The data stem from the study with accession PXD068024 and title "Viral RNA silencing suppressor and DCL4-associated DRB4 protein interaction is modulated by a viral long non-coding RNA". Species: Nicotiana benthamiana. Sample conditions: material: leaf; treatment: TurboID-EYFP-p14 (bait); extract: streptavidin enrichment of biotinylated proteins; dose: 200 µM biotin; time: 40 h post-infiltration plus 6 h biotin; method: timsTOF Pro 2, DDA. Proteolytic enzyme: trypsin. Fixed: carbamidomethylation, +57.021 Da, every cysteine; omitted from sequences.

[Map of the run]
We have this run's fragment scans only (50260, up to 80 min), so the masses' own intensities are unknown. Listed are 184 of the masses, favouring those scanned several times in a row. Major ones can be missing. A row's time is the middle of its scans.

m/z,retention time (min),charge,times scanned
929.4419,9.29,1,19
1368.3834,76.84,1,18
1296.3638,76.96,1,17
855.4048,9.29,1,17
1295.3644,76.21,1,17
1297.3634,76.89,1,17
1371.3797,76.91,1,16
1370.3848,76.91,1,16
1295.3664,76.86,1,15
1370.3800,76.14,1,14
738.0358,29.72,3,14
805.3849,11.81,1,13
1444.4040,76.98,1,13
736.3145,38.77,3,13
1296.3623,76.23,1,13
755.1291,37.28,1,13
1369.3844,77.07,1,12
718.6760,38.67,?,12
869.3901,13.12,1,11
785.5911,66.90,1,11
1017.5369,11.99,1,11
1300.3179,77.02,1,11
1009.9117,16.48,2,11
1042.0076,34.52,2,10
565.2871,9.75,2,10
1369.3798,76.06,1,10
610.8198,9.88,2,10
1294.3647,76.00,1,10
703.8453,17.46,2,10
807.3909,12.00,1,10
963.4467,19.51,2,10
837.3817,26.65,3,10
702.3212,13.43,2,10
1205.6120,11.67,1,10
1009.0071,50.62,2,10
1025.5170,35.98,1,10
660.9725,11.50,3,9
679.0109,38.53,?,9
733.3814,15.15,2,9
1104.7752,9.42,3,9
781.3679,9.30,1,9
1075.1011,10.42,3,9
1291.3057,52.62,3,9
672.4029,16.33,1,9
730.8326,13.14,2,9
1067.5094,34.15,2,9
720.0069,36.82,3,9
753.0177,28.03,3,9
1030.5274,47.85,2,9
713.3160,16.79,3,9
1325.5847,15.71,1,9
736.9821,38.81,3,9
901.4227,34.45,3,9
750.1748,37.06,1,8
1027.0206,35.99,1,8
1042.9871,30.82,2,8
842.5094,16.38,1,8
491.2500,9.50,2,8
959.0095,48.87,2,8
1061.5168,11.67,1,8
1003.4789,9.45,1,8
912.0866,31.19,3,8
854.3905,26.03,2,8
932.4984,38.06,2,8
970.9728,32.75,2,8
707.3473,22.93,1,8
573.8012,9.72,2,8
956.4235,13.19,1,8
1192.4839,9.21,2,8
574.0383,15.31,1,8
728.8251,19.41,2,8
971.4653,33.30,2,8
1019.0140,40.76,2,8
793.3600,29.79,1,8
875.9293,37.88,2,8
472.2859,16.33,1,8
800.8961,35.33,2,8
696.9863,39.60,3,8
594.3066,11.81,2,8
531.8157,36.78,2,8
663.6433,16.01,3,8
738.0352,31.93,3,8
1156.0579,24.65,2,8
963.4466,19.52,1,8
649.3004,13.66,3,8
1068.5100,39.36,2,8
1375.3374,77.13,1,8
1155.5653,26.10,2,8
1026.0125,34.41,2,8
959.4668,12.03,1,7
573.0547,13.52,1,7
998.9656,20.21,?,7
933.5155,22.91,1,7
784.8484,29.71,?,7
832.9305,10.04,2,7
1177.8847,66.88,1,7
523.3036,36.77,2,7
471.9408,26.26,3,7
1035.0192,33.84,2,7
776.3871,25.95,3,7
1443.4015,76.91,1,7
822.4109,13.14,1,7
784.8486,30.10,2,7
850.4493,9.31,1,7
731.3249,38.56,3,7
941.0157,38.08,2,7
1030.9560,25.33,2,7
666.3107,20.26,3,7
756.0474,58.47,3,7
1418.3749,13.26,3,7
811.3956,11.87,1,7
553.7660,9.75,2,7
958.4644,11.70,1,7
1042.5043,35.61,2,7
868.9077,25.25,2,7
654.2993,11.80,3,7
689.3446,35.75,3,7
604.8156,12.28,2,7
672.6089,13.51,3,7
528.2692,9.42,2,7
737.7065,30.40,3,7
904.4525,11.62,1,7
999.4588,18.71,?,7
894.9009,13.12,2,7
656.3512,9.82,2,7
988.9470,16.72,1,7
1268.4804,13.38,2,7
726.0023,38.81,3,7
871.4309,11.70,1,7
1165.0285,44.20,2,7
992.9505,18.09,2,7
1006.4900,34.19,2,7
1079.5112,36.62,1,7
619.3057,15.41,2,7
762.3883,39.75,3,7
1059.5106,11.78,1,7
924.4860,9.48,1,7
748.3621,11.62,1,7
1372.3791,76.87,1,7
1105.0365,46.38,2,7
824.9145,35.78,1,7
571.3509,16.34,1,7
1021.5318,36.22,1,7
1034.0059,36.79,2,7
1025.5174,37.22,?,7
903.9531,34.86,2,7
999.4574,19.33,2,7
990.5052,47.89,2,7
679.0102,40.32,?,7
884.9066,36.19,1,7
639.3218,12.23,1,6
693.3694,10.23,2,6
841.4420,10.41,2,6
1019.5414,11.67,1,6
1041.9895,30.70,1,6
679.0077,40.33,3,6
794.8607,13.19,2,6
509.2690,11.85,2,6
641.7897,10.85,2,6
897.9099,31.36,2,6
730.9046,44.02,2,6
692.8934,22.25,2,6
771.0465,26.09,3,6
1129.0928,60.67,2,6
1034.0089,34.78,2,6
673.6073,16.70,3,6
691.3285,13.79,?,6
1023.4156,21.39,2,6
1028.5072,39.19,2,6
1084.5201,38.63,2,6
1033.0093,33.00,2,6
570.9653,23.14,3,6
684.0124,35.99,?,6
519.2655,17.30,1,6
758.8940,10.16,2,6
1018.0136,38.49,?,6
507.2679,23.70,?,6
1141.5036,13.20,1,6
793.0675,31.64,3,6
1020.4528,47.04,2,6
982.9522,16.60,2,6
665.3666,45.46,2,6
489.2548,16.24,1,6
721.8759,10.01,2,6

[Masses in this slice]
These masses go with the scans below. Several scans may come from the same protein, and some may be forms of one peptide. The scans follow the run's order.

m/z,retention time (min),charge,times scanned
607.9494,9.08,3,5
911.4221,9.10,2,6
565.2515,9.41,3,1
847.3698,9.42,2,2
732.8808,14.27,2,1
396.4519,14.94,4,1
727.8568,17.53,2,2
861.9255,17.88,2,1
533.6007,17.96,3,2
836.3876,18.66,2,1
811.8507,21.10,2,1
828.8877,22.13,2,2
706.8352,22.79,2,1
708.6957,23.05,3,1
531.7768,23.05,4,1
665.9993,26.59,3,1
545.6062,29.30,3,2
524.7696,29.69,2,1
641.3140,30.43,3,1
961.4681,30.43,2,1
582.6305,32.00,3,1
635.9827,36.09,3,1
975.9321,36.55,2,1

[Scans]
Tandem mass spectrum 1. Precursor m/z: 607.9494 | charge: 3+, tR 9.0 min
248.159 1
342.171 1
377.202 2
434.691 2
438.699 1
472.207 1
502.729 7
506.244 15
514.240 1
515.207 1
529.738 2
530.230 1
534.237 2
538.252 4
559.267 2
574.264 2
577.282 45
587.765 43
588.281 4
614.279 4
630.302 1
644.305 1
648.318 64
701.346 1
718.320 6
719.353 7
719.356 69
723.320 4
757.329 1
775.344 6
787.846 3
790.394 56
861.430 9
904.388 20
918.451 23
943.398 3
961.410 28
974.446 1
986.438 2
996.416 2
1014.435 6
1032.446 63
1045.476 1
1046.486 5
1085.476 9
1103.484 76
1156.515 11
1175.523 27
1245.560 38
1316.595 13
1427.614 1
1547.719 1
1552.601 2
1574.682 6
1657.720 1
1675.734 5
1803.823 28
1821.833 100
Possible peptides: {"KETTEEGEGAAAAAEETK": "confident"}
Source protein: 40S ribosomal protein S8 (LOC104231794, A0A1U7WX54, Nicotiana sylvestris)
Peak labels: 248.159 (y2) | 377.202 (y3) | 472.207 (b9-H2O^2) | 506.244 (y4) | 559.267 (y5-H2O) | 577.282 (y5) | 587.765 (b12^2) | 614.279 (b13-H2O^2) | 630.302 (y6-H2O) | 648.318 (y6) | 701.346 (y7-H2O) | 718.320 (b6) | 719.356 (y7) | 723.320 (b15^2) | 757.329 (b7-H2O) | 775.344 (b7) | 787.846 (b16^2) | 790.394 (y8) | 861.430 (y9) | 904.388 (b8) | 918.451 (y10) | 943.398 (b9-H2O) | 961.410 (b9) | 1014.435 (b10-H2O) | 1032.446 (b10) | 1085.476 (b11-H2O) | 1103.484 (b11) | 1156.515 (b12-H2O) | 1245.560 (b13) | 1316.595 (b14) | 1427.614 (b15-H2O) | 1574.682 (b16) | 1657.720 (b17-H2O) | 1675.734 (b17) | 1821.833 (prec)

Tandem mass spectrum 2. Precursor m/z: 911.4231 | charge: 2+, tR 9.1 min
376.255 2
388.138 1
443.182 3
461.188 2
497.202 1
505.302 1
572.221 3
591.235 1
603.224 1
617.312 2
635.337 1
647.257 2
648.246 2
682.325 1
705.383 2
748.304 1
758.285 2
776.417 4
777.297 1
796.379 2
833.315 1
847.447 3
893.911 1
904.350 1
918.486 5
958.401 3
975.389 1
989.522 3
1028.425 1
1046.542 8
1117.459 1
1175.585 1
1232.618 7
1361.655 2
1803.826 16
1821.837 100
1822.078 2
Possible peptides: {"ETTEEGEGAAAAAEETKK": "confident"}
Source protein: 40S ribosomal protein S8 (LOC104231794, A0A1U7WX54, Nicotiana sylvestris)
Peak labels: 376.255 (y3) | 443.182 (b4-H2O) | 461.188 (b4) | 505.302 (y4) | 572.221 (b5-H2O) | 617.312 (y5-NH3) | 647.257 (b6) | 705.383 (y6) | 758.285 (b7-H2O) | 776.417 (y7) | 796.379 (y16^2) | 833.315 (b8) | 847.447 (y8) | 904.350 (b9) | 918.486 (y9) | 975.389 (b10) | 989.522 (y10) | 1028.425 (b11-H2O) | 1046.542 (y11) | 1117.459 (b12) | 1175.585 (y12) | 1232.618 (y13) | 1361.655 (y14) | 1821.837 (prec)

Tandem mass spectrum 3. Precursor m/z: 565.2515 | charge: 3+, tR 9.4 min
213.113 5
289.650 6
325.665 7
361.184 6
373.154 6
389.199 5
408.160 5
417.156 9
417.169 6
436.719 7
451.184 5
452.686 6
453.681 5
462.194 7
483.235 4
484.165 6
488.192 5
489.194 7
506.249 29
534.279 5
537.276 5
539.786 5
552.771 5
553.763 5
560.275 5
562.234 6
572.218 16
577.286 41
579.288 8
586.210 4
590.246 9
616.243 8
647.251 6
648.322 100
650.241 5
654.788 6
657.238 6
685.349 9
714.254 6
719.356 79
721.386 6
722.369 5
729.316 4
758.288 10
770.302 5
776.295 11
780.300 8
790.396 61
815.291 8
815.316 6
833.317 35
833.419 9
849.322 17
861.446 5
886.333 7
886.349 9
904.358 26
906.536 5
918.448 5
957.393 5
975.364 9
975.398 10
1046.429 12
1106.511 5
Against scan 1, this peptide measures about 128.09 Da lighter. Recurring here: that scan's y4, y5, y6, y7, y8, y9 and y10. Moved by the same mass: scan 1's b7 to 647.251 (b6 here), b8 to 776.295 (b7 here), b9 to 833.317 (b8 here), b10 to 904.358 (b9 here), b11 to 975.398 (b10 here).
Possible peptides: {"ETTEEGEGAAAAAEETK": "confident"}
Source protein: 40S ribosomal protein S8 (LOC104231794, A0A1U7WX54, Nicotiana sylvestris)
Peak labels: 506.249 (y4) | 552.771 (y12^2) | 572.218 (b5-H2O) | 577.286 (y5) | 647.251 (b6) | 648.322 (y6) | 719.356 (y7) | 758.288 (b7-H2O) | 776.295 (b7) | 790.396 (y8) | 815.316 (b8-H2O) | 833.317 (b8) | 861.446 (y9) | 886.349 (b9-H2O) | 904.358 (b9) | 918.448 (y10) | 957.393 (b10-H2O) | 975.398 (b10) | 1046.429 (b11)

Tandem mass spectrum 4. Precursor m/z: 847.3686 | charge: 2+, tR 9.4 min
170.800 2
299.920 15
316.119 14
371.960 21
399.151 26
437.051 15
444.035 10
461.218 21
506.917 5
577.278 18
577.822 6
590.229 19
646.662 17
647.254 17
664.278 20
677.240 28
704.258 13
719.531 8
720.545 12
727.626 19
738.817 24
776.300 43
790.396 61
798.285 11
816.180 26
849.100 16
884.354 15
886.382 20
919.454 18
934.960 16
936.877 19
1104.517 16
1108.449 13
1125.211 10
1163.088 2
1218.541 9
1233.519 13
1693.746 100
The same neutral mass as scan 3, in a different charge state and at about the same time. The peaks in common include scan 3's b6, b7, y5 and y8.
Possible peptides: {"ETTEEGEGAAAAAEETK": "fairly confident"}
Source protein: 40S ribosomal protein S8 (LOC104231794, A0A1U7WX54, Nicotiana sylvestris)
Peak labels: 577.278 (y5) | 590.229 (b5) | 647.254 (b6) | 776.300 (b7) | 790.396 (y8) | 1104.517 (y12) | 1693.746 (prec)

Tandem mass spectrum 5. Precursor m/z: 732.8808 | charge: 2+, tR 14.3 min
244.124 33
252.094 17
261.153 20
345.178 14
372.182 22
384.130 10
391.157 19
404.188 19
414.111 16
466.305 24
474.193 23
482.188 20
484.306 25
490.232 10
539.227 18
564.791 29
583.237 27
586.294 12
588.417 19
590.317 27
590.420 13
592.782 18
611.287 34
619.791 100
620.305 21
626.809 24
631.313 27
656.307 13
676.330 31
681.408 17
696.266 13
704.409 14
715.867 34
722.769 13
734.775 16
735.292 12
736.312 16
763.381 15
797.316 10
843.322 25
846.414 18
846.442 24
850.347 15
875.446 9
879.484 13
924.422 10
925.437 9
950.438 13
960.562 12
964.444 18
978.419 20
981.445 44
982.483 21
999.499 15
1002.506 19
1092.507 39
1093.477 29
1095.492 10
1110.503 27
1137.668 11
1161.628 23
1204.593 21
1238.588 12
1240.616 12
Possible peptides: {"LLKEGYEELENK": "confident"}
Source protein: Cinnamoyl-CoA reductase 2 (LOC107765220, A0A1S3XHC6, Nicotiana tabacum)
Peak labels: 244.124 (y2-NH3) | 261.153 (y2) | 372.182 (y3-H2O) | 466.305 (b4-H2O) | 484.306 (b4) | 611.287 (y10-NH3^2) | 619.791 (y10^2) | 676.330 (y11^2) | 704.409 (b6) | 924.422 (y7) | 981.445 (y8) | 1093.477 (y9-NH3) | 1110.503 (y9) | 1204.593 (b10) | 1238.588 (y10)

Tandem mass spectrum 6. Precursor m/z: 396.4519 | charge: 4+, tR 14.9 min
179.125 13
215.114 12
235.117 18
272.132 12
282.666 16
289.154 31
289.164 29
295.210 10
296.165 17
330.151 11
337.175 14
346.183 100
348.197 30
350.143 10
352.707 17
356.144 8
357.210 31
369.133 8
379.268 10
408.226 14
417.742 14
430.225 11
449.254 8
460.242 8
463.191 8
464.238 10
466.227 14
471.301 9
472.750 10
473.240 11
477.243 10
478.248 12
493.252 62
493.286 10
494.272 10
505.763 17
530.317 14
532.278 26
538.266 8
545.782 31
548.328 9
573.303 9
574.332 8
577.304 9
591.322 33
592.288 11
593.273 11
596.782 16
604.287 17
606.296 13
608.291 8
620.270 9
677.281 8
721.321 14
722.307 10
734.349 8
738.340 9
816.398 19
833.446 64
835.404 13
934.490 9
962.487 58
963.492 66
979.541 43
Possible peptides: {"KLDPHIEEQFGGGR": "confident"}
Source protein: 40S ribosomal protein S8 (LOC104231794, A0A1U7WX54, Nicotiana sylvestris)
Peak labels: 215.114 (y2-NH3) | 235.117 (int. PH) | 272.132 (y3-NH3) | 289.164 (y3) | 296.165 (b5^2) | 346.183 (y4) | 350.143 (int. DPH) | 352.707 (b6^2) | 357.210 (b3) | 408.226 (b7-H2O^2) | 472.750 (b8-H2O^2) | 473.240 (b8-NH3^2) | 477.243 (int. PHIE) | 493.252 (y5) | 545.782 (b9^2) | 573.303 (b5-H2O) | 591.322 (b5) | 604.287 (y6-NH3) | 734.349 (int. PHIEEQ) | 833.446 (b7) | 934.490 (a8) | 962.487 (b8) | 963.492 (b8 13C)

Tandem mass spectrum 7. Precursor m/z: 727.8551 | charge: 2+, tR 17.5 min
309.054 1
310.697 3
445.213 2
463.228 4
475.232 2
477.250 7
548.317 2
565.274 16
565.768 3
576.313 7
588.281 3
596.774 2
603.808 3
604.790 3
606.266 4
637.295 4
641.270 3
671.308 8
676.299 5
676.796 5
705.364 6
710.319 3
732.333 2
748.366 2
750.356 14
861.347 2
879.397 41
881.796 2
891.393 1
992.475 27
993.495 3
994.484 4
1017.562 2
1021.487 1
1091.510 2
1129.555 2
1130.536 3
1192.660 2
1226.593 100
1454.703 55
Possible peptides: {"LDPHIEEQFGGGR": "confident"}
Source protein: 40S ribosomal protein S8 (LOC104231794, A0A1U7WX54, Nicotiana sylvestris)
Peak labels: 445.213 (b4-H2O) | 463.228 (b4) | 477.250 (int. PHIE) | 548.317 (a5) | 565.274 (y10^2) | 576.313 (b5) | 604.790 (y11-H2O^2) | 671.308 (y12^2) | 705.364 (b6) | 732.333 (y7-H2O) | 750.356 (y7) | 879.397 (y8) | 992.475 (y9) | 1091.510 (b9-H2O) | 1129.555 (y10) | 1226.593 (y11) | 1454.703 (prec)

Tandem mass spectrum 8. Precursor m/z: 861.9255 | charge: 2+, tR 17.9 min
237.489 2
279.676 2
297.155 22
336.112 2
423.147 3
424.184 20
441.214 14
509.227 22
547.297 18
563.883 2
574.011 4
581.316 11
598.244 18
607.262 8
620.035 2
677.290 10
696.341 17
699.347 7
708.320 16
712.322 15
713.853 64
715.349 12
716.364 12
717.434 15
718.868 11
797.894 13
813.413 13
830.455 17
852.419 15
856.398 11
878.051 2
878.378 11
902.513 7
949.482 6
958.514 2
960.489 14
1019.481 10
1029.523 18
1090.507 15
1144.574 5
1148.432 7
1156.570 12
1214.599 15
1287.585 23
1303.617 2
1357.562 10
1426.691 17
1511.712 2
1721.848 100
Possible peptides: {"AGPAPDANAELQANIDR": "fairly confident"}
Source protein: Probable serine/threonine-protein kinase At1g54610 (LOC104244586, A0A1U7YHP6, Nicotiana sylvestris)
Peak labels: 297.155 (b4) | 509.227 (b6) | 598.244 (int. PDANAE) | 677.290 (b8-NH3) | 699.347 (y6-NH3) | 713.853 (y13^2) | 716.364 (y6) | 797.894 (y15^2) | 958.514 (y8) | 1029.523 (y9) | 1214.599 (y11) | 1303.617 (b14-NH3) | 1426.691 (y13)

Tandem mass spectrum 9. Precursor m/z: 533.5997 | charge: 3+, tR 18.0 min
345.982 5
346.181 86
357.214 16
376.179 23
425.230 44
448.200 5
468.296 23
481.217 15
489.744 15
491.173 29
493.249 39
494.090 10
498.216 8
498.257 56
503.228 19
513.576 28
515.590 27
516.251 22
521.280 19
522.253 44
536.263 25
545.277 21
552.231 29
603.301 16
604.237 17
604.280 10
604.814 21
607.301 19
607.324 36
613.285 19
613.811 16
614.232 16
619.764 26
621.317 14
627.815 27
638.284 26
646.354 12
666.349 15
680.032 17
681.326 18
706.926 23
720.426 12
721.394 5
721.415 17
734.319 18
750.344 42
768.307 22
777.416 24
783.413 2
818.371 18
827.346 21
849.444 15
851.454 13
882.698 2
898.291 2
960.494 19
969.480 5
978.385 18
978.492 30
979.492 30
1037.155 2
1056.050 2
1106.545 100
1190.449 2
Possible peptides: {"KLDPH(+15.99)IEEQFGGGR": "doubtful", "KLDP(+15.99)HIEEQFGGGR": "doubtful"}
Source protein: 40S ribosomal protein S8 (LOC104231794, A0A1U7WX54, Nicotiana sylvestris), if the peptide is right
Peak labels (top candidate): 346.181 (y4) | 357.214 (b3) | 425.230 (b7^2) | 489.744 (b8^2) | 493.249 (y5) | 604.280 (y6-NH3) | 607.324 (b5) | 613.285 (y11-NH3^2) | 621.317 (y6) | 750.344 (y7) | 849.444 (b7) | 960.494 (b8-H2O) | 978.492 (b8) | 979.492 (b8 13C) | 1106.545 (b9)

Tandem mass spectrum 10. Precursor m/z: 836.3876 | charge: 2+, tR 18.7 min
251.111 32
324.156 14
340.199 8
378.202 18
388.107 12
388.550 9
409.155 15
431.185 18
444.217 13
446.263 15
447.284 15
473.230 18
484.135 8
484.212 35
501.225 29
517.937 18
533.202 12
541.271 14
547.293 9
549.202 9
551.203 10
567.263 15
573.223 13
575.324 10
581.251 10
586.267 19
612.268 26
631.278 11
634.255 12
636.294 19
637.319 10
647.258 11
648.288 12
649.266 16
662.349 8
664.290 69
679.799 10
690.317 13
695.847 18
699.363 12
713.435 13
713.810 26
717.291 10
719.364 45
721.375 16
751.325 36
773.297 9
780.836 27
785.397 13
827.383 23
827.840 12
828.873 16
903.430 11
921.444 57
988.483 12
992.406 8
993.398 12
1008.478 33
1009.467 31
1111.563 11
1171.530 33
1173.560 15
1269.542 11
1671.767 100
Possible peptides: {"LDTGNYSW(+15.99)GSEAVTR": "tentative"}
Source protein: 40S ribosomal protein S8 (LOC104231794, A0A1U7WX54, Nicotiana sylvestris), if the peptide is right
Peak labels: 484.212 (b5-NH3) | 501.225 (b5) | 575.324 (y5) | 586.267 (y10^2) | 636.294 (a6) | 647.258 (b6-NH3) | 662.349 (y6) | 664.290 (b6) | 713.810 (y13-NH3^2) | 719.364 (y7) | 751.325 (b7) | 827.383 (prec-H2O^2) | 903.430 (y8-H2O) | 921.444 (y8) | 992.406 (b9-H2O) | 993.398 (b9-NH3) | 1008.478 (y9) | 1171.530 (y10)

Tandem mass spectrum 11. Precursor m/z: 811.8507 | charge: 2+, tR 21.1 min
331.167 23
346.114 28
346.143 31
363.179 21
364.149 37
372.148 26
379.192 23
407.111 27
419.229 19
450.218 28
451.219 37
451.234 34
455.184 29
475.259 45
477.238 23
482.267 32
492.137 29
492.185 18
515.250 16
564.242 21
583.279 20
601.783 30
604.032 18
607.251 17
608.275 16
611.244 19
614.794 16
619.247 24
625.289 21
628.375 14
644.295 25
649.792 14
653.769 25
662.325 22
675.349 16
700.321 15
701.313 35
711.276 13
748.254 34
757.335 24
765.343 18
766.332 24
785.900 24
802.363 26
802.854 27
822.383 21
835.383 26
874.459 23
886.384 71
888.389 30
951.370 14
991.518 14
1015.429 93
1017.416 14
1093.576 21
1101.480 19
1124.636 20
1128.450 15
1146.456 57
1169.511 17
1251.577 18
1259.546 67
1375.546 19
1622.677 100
Possible peptides: {"FTDLMEEGSYSSEK": "confident"}
Source protein: Cinnamoyl-CoA reductase 2 (LOC107765220, A0A1S3XHC6, Nicotiana tabacum)
Peak labels: 346.143 (b3-H2O) | 364.149 (b3) | 450.218 (y4) | 477.238 (b4) | 608.275 (b5) | 700.321 (y6) | 757.335 (y7) | 802.854 (prec-H2O^2) | 886.384 (y8) | 1015.429 (y9) | 1128.450 (y10-H2O) | 1146.456 (y10) | 1259.546 (y11)

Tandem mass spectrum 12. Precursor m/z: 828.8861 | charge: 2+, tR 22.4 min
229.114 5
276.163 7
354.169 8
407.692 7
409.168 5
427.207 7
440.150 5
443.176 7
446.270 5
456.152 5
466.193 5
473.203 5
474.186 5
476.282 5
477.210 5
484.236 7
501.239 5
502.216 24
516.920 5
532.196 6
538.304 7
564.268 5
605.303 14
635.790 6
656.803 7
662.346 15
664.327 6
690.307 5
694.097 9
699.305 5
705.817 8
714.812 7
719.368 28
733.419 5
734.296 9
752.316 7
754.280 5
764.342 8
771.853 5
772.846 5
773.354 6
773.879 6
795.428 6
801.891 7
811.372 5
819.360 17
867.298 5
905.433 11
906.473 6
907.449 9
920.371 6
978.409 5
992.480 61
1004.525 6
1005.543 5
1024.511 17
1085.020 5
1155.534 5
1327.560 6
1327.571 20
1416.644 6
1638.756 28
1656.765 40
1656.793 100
Possible peptides: {"LDTGN(+0.98)YSWGSEAVTR": "fairly confident"}
Source protein: 40S ribosomal protein S8 (LOC104231794, A0A1U7WX54, Nicotiana sylvestris)
Peak labels: 229.114 (b2) | 276.163 (y2) | 446.270 (y4) | 502.216 (b5) | 635.790 (y11^2) | 662.346 (y6) | 705.817 (y13-H2O^2) | 714.812 (y13^2) | 719.368 (y7) | 734.296 (b7-H2O) | 752.316 (b7) | 905.433 (y8) | 920.371 (b8-H2O) | 992.480 (y9) | 1155.534 (y10) | 1327.571 (y12)

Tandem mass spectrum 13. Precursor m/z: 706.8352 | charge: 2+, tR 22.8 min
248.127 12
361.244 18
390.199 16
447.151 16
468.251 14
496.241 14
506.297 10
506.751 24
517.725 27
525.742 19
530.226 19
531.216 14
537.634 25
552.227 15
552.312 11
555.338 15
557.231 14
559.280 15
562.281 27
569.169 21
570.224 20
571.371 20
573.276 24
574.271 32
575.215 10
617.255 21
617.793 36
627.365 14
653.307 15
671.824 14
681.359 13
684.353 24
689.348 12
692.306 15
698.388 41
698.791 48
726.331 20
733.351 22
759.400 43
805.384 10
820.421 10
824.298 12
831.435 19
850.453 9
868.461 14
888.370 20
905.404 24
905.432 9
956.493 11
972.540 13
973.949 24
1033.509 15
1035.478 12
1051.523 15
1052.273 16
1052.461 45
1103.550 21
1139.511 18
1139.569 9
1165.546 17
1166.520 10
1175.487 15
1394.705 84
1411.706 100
Possible peptides: no reliable match

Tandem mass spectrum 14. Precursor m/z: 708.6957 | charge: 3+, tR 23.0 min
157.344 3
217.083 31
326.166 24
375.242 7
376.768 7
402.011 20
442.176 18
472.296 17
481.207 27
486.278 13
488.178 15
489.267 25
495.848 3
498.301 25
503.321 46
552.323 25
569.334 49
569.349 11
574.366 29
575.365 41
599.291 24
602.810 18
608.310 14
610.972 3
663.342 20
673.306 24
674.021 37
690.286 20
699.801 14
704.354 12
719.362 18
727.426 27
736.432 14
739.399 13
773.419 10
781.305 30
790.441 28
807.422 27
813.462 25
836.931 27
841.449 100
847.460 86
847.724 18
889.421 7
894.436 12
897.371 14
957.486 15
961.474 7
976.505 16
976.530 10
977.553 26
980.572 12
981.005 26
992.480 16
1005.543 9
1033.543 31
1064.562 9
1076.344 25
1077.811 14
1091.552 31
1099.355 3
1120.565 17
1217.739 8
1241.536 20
Possible peptides: {"ALRLDTGNYSWGSEAVTRK": "fairly confident"}
Source protein: 40S ribosomal protein S8 (LOC104231794, A0A1U7WX54, Nicotiana sylvestris)
Peak labels: 498.301 (int. LRLD) | 503.321 (y4) | 552.323 (b5-NH3) | 569.334 (b5) | 574.366 (y5) | 773.419 (y7-NH3) | 790.441 (y7) | 841.449 (b8) | 847.460 (y8) | 961.474 (y17-H2O^2) | 1033.543 (y9) | 1091.552 (b10) | 1120.565 (y10)

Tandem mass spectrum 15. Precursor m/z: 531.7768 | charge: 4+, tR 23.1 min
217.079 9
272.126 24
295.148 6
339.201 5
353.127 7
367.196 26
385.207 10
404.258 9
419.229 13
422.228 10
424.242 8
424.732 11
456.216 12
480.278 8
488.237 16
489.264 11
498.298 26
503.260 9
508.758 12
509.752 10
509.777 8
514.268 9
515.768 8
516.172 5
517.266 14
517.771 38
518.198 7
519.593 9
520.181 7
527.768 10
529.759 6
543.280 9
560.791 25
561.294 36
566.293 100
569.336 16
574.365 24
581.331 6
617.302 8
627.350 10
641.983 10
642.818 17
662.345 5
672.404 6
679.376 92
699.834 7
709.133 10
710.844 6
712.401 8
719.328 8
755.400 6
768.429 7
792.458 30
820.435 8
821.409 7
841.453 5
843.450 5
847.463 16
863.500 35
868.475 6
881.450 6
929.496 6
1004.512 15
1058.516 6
The same neutral mass as scan 14, at another charge and at about the same time. Recurring here: scan 14's b5, b8, y5 and y8.
Possible peptides: {"ALRLDTGNYSWGSEAVTRK": "fairly confident"}
Source protein: 40S ribosomal protein S8 (LOC104231794, A0A1U7WX54, Nicotiana sylvestris)
Peak labels: 404.258 (y3) | 424.242 (y8^2) | 508.758 (y9-NH3^2) | 517.266 (y9^2) | 560.791 (y10^2) | 569.336 (b5) | 574.365 (y5) | 719.328 (y13-NH3^2) | 841.453 (b8) | 847.463 (y8) | 1004.512 (b9)
Looks chimeric with: EAALLFQSGK (2+, m/z 532.29): 385.207 (b4) | 566.293 (y5) | 679.376 (y6) | 792.458 (y7) | 863.500 (y8)

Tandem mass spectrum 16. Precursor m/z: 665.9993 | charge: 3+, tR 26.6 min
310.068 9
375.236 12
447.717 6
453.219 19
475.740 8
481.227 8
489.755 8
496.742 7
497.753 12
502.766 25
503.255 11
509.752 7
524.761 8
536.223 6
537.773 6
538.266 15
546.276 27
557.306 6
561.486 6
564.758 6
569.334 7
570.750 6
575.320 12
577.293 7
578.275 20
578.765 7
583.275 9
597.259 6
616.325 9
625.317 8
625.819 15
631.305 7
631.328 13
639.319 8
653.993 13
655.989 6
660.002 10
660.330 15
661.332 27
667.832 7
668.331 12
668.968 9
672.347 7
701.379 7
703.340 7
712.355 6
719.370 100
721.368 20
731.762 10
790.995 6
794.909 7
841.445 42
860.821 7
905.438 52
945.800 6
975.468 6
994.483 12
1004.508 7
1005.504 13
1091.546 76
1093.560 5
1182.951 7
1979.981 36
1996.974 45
Compared with scan 14, this peptide measures about 128.09 Da lighter. Shared peaks include that scan's b5, b8 and b10. Moved by the same mass: that scan's y4 to 375.236 (y3 here), y8 to 719.370 (y7 here), y9 to 905.438 (y8 here).
Possible peptides: {"ALRLDTGNYSWGSEAVTR": "fairly confident"}
Source protein: 40S ribosomal protein S8 (LOC104231794, A0A1U7WX54, Nicotiana sylvestris)
Peak labels: 375.236 (y3) | 453.219 (y8^2) | 496.742 (y9^2) | 502.766 (b9^2) | 537.773 (b10-NH3^2) | 546.276 (b10^2) | 557.306 (y5-H2O) | 569.334 (b5) | 575.320 (y5) | 578.275 (y10^2) | 639.319 (b11^2) | 660.002 (prec-H2O^3) | 660.330 (prec-NH3^3) | 667.832 (b12^2) | 719.370 (y7) | 841.445 (b8) | 905.438 (y8) | 975.468 (y9-NH3) | 1004.508 (b9) | 1091.546 (b10)

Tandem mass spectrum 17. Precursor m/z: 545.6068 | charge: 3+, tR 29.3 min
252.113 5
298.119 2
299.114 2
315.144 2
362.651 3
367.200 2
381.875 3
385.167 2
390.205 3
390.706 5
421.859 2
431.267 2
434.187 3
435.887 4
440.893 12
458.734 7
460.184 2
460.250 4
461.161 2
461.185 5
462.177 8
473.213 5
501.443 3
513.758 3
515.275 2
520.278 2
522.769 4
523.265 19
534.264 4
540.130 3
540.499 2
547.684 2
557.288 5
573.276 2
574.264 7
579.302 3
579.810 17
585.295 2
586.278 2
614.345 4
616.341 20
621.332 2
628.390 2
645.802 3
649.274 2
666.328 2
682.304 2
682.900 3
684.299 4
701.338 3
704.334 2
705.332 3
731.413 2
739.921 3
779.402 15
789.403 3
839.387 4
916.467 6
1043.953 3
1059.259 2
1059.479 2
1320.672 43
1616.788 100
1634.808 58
Possible peptides: {"QWYLQHYGVDIGR": "confident"}
Source protein: 40S ribosomal protein S8 (LOC104231794, A0A1U7WX54, Nicotiana sylvestris)
Peak labels: 298.119 (b2-NH3) | 315.144 (b2) | 390.205 (y7^2) | 440.893 (y11^3) | 458.734 (y8^2) | 460.250 (y4) | 461.185 (b3-NH3) | 513.758 (y9-H2O^2) | 522.769 (y9^2) | 573.276 (b4-H2O) | 574.264 (b4-NH3) | 579.302 (y10^2) | 616.341 (y6) | 645.802 (b10^2) | 701.338 (b5-H2O) | 779.402 (y7) | 839.387 (b6-NH3) | 916.467 (y8) | 1059.479 (b8-NH3) | 1320.672 (y11) | 1634.808 (prec)

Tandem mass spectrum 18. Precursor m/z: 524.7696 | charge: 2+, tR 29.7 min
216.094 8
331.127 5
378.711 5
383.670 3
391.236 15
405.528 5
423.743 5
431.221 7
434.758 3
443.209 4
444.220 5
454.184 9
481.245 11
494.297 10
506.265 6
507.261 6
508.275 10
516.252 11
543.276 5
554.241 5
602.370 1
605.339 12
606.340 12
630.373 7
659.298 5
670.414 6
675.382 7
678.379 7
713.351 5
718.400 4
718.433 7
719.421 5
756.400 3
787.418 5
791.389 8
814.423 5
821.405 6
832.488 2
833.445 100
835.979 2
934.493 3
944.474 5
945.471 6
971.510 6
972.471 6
Possible peptides: {"SQDLVDMLK": "fairly confident"}
Source protein: Cinnamoyl-CoA reductase 2 (LOC107765220, A0A1S3XHC6, Nicotiana tabacum)
Peak labels: 216.094 (b2) | 331.127 (b3) | 391.236 (y3) | 506.265 (y4) | 516.252 (prec-NH3^2) | 543.276 (b5) | 605.339 (y5) | 833.445 (y7) | 944.474 (y8-NH3)

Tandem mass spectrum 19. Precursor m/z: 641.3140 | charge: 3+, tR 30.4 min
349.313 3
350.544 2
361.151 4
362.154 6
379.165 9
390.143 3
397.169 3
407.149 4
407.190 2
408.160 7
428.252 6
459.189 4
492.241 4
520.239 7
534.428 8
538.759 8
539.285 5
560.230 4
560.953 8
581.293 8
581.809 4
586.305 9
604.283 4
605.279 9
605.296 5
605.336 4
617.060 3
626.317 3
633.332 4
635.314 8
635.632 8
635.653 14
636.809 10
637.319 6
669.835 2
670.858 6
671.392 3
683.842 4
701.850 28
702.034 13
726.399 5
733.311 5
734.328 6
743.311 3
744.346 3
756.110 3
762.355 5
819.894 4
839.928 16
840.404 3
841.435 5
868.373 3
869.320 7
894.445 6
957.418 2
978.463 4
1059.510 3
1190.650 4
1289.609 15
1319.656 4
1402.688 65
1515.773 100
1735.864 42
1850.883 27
Possible peptides: {"ADGYILEGKELEFYM(+15.99)K": "confident"}
Source protein: 40S ribosomal protein S8 (LOC104231794, A0A1U7WX54, Nicotiana sylvestris)
Peak labels: 407.149 (b4) | 428.252 (int. LEGK) | 492.241 (a5) | 520.239 (b5) | 538.759 (b10^2) | 586.305 (b11-H2O^2) | 604.283 (y4) | 633.332 (b6) | 635.314 (prec-H2O^3) | 635.632 (prec-NH3^3) | 635.653 (prec-H2O^3 13C) | 701.850 (y11^2) | 733.311 (y5) | 744.346 (b7-H2O) | 762.355 (b7) | 839.928 (y13^2) | 1059.510 (b10-NH3) | 1289.609 (y10) | 1402.688 (y11) | 1515.773 (y12) | 1735.864 (y14) | 1850.883 (y15)

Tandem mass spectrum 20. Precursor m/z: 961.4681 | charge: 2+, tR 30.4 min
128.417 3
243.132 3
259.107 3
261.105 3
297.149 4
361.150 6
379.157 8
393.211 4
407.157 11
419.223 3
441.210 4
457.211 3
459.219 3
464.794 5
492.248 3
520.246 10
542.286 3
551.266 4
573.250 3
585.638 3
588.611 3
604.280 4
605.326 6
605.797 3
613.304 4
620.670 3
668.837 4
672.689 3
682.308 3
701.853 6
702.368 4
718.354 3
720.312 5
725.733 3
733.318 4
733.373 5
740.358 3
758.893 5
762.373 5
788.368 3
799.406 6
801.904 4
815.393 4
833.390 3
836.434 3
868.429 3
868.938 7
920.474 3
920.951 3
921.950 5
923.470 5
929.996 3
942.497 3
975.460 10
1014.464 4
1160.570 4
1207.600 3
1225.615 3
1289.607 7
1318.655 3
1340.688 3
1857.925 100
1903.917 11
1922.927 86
The same neutral mass as scan 19, at another charge and at about the same time. Recurring here: scan 19's b4, b5, b7, y4, y5, y10 and y11^2.
Possible peptides: {"ADGYILEGKELEFYM(+15.99)K": "confident"}
Source protein: 40S ribosomal protein S8 (LOC104231794, A0A1U7WX54, Nicotiana sylvestris)
Peak labels: 393.211 (y3-CH4SO) | 407.157 (b4) | 457.211 (y3) | 492.248 (a5) | 520.246 (b5) | 604.280 (y4) | 701.853 (y11^2) | 733.318 (y5) | 733.373 (b13^2) | 762.373 (b7) | 836.434 (y14-CH4SO^2) | 868.429 (y14^2) | 975.460 (y7) | 1160.570 (y9) | 1225.615 (y10-CH4SO) | 1289.607 (y10) | 1318.655 (b12)

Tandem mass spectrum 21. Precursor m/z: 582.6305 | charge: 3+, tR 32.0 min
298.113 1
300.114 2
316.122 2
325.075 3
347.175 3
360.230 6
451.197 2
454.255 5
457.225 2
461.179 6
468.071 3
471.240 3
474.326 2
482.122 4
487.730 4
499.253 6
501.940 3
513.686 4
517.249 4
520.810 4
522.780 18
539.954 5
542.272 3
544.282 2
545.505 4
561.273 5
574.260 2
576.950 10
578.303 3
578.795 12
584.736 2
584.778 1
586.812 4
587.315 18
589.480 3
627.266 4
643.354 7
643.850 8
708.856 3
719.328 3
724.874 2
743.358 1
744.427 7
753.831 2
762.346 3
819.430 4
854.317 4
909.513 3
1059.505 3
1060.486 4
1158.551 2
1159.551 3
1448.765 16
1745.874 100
Possible peptides: {"(-17.03)-QWYLQHYGVDIGRK": "confident"}
Source protein: 40S ribosomal protein S8 (LOC104231794, A0A1U7WX54, Nicotiana sylvestris)
Peak labels: 298.113 (b2) | 360.230 (y3) | 454.255 (y8^2) | 461.179 (b3) | 522.780 (y9^2) | 542.272 (int. YLQH) | 574.260 (b4) | 576.950 (prec-NH3^3) | 578.303 (y10-NH3^2) | 586.812 (y10^2) | 643.354 (y11^2) | 643.850 (y11^2 13C) | 724.874 (y12^2) | 744.427 (y7) | 1158.551 (b9) | 1159.551 (b9 13C) | 1448.765 (y12) | 1745.874 (prec)

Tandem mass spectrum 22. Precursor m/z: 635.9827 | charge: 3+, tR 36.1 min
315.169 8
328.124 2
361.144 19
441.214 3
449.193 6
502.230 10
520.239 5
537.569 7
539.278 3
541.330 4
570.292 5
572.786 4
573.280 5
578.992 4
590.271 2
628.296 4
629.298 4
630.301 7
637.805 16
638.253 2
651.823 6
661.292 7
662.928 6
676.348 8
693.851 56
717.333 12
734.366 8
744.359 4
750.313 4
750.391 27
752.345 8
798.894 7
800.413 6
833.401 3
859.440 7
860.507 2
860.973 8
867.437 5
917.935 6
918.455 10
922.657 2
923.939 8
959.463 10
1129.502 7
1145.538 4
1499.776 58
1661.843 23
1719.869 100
Compared with scan 19, the neutral mass is about 15.99 Da lighter. The peaks in common include scan 19's b5. Shifted by that mass, divided by the ion's charge: scan 19's y5 to 717.333, y11^2 to 693.851, y12 to 1499.776, y14 to 1719.869.
Possible peptides: {"ADGYILEGKELEFYMK": "confident"}
Source protein: 40S ribosomal protein S8 (LOC104231794, A0A1U7WX54, Nicotiana sylvestris)
Peak labels: 441.214 (y3) | 502.230 (b5-H2O) | 520.239 (b5) | 572.786 (y9^2) | 628.296 (y10-H2O^2) | 630.301 (prec-NH3^3) | 693.851 (y11^2) | 717.333 (y5) | 744.359 (b7-H2O) | 750.391 (y12^2) | 917.935 (y15^2) | 959.463 (y7) | 1499.776 (y12) | 1719.869 (y14)

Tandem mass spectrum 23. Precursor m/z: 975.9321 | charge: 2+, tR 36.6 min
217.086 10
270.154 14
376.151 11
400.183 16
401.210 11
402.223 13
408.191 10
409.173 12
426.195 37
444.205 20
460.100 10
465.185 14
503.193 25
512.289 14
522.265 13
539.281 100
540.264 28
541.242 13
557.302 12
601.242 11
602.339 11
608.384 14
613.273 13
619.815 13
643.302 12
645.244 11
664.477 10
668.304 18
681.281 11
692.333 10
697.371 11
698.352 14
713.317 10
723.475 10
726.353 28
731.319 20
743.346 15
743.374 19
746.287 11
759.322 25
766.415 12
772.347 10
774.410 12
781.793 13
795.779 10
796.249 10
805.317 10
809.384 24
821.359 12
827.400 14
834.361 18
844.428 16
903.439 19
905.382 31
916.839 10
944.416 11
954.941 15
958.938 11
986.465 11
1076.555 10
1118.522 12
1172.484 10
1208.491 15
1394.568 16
Possible peptides: {"DNLTLWTSDAQDQLDES": "fairly confident"}
Source protein: 14-3-3 protein 10 (LOC104227963, A0A1U7WWM6, Nicotiana sylvestris)
Peak labels: 217.086 (y2-H2O) | 426.195 (b4-H2O) | 444.205 (b4) | 539.281 (b5-H2O) | 540.264 (b5-NH3) | 557.302 (b5) | 726.353 (b6-NH3) | 743.374 (b6) | 827.400 (b7-NH3) | 834.361 (y7) | 844.428 (b7) | 905.382 (y8) | 1208.491 (y11) | 1394.568 (y12)

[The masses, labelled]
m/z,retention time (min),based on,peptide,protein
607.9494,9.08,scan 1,KETTEEGEGAAAAAEETK,40S ribosomal protein S8 (A0A1U7WX54)
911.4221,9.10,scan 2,ETTEEGEGAAAAAEETKK,40S ribosomal protein S8 (A0A1U7WX54)
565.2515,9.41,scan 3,ETTEEGEGAAAAAEETK,40S ribosomal protein S8 (A0A1U7WX54)
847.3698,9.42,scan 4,ETTEEGEGAAAAAEETK,40S ribosomal protein S8 (A0A1U7WX54)
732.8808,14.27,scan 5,LLKEGYEELENK,Cinnamoyl-CoA reductase 2 (A0A1S3XHC6)
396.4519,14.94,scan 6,KLDPHIEEQFGGGR,40S ribosomal protein S8 (A0A1U7WX54)
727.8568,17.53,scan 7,LDPHIEEQFGGGR,40S ribosomal protein S8 (A0A1U7WX54)
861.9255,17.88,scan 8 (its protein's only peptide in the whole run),AGPAPDANAELQANIDR,Probable serine/threonine-protein kinase At1g54610 (A0A1U7YHP6) (rests on one peptide)
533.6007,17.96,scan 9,KLDPH(+15.99)IEEQFGGGR (only a guess),"40S ribosomal protein S8 (A0A1U7WX54), if the peptide is right"
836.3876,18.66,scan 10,LDTGNYSW(+15.99)GSEAVTR (only a guess),"40S ribosomal protein S8 (A0A1U7WX54), if the peptide is right"
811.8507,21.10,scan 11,FTDLMEEGSYSSEK,Cinnamoyl-CoA reductase 2 (A0A1S3XHC6)
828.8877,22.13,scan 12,LDTGN(+0.98)YSWGSEAVTR,40S ribosomal protein S8 (A0A1U7WX54)
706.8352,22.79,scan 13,unknown,-
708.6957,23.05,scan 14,ALRLDTGNYSWGSEAVTRK,40S ribosomal protein S8 (A0A1U7WX54)
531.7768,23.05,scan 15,ALRLDTGNYSWGSEAVTRK,40S ribosomal protein S8 (A0A1U7WX54)
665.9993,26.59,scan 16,ALRLDTGNYSWGSEAVTR,40S ribosomal protein S8 (A0A1U7WX54)
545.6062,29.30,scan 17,QWYLQHYGVDIGR,40S ribosomal protein S8 (A0A1U7WX54)
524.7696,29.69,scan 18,SQDLVDMLK,Cinnamoyl-CoA reductase 2 (A0A1S3XHC6)
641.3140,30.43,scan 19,ADGYILEGKELEFYM(+15.99)K,40S ribosomal protein S8 (A0A1U7WX54)
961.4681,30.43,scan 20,ADGYILEGKELEFYM(+15.99)K,40S ribosomal protein S8 (A0A1U7WX54)
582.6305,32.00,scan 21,(-17.03)-QWYLQHYGVDIGRK,40S ribosomal protein S8 (A0A1U7WX54)
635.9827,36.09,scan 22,ADGYILEGKELEFYMK,40S ribosomal protein S8 (A0A1U7WX54)
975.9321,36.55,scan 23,DNLTLWTSDAQDQLDES,14-3-3 protein 10 (A0A1U7WWM6)

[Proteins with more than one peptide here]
- Scans 1, 2, 3, 4, 6, 7, 12, 14, 15, 16, 17, 19, 20, 21 and 22: 11 peptides of 40S ribosomal protein S8 (LOC104231794, A0A1U7WX54, Nicotiana sylvestris). These scans cover residues 58-76, 112-125, 132-150, 166-179 and 194-209 of its 224 residues. Scans 9 and 10 may belong here too.
- Scans 5, 11 and 18: 3 peptides of Cinnamoyl-CoA reductase 2 (LOC107765220, A0A1S3XHC6, Nicotiana tabacum). These scans cover residues 212-223, 259-267 and 279-292 of its 321 residues.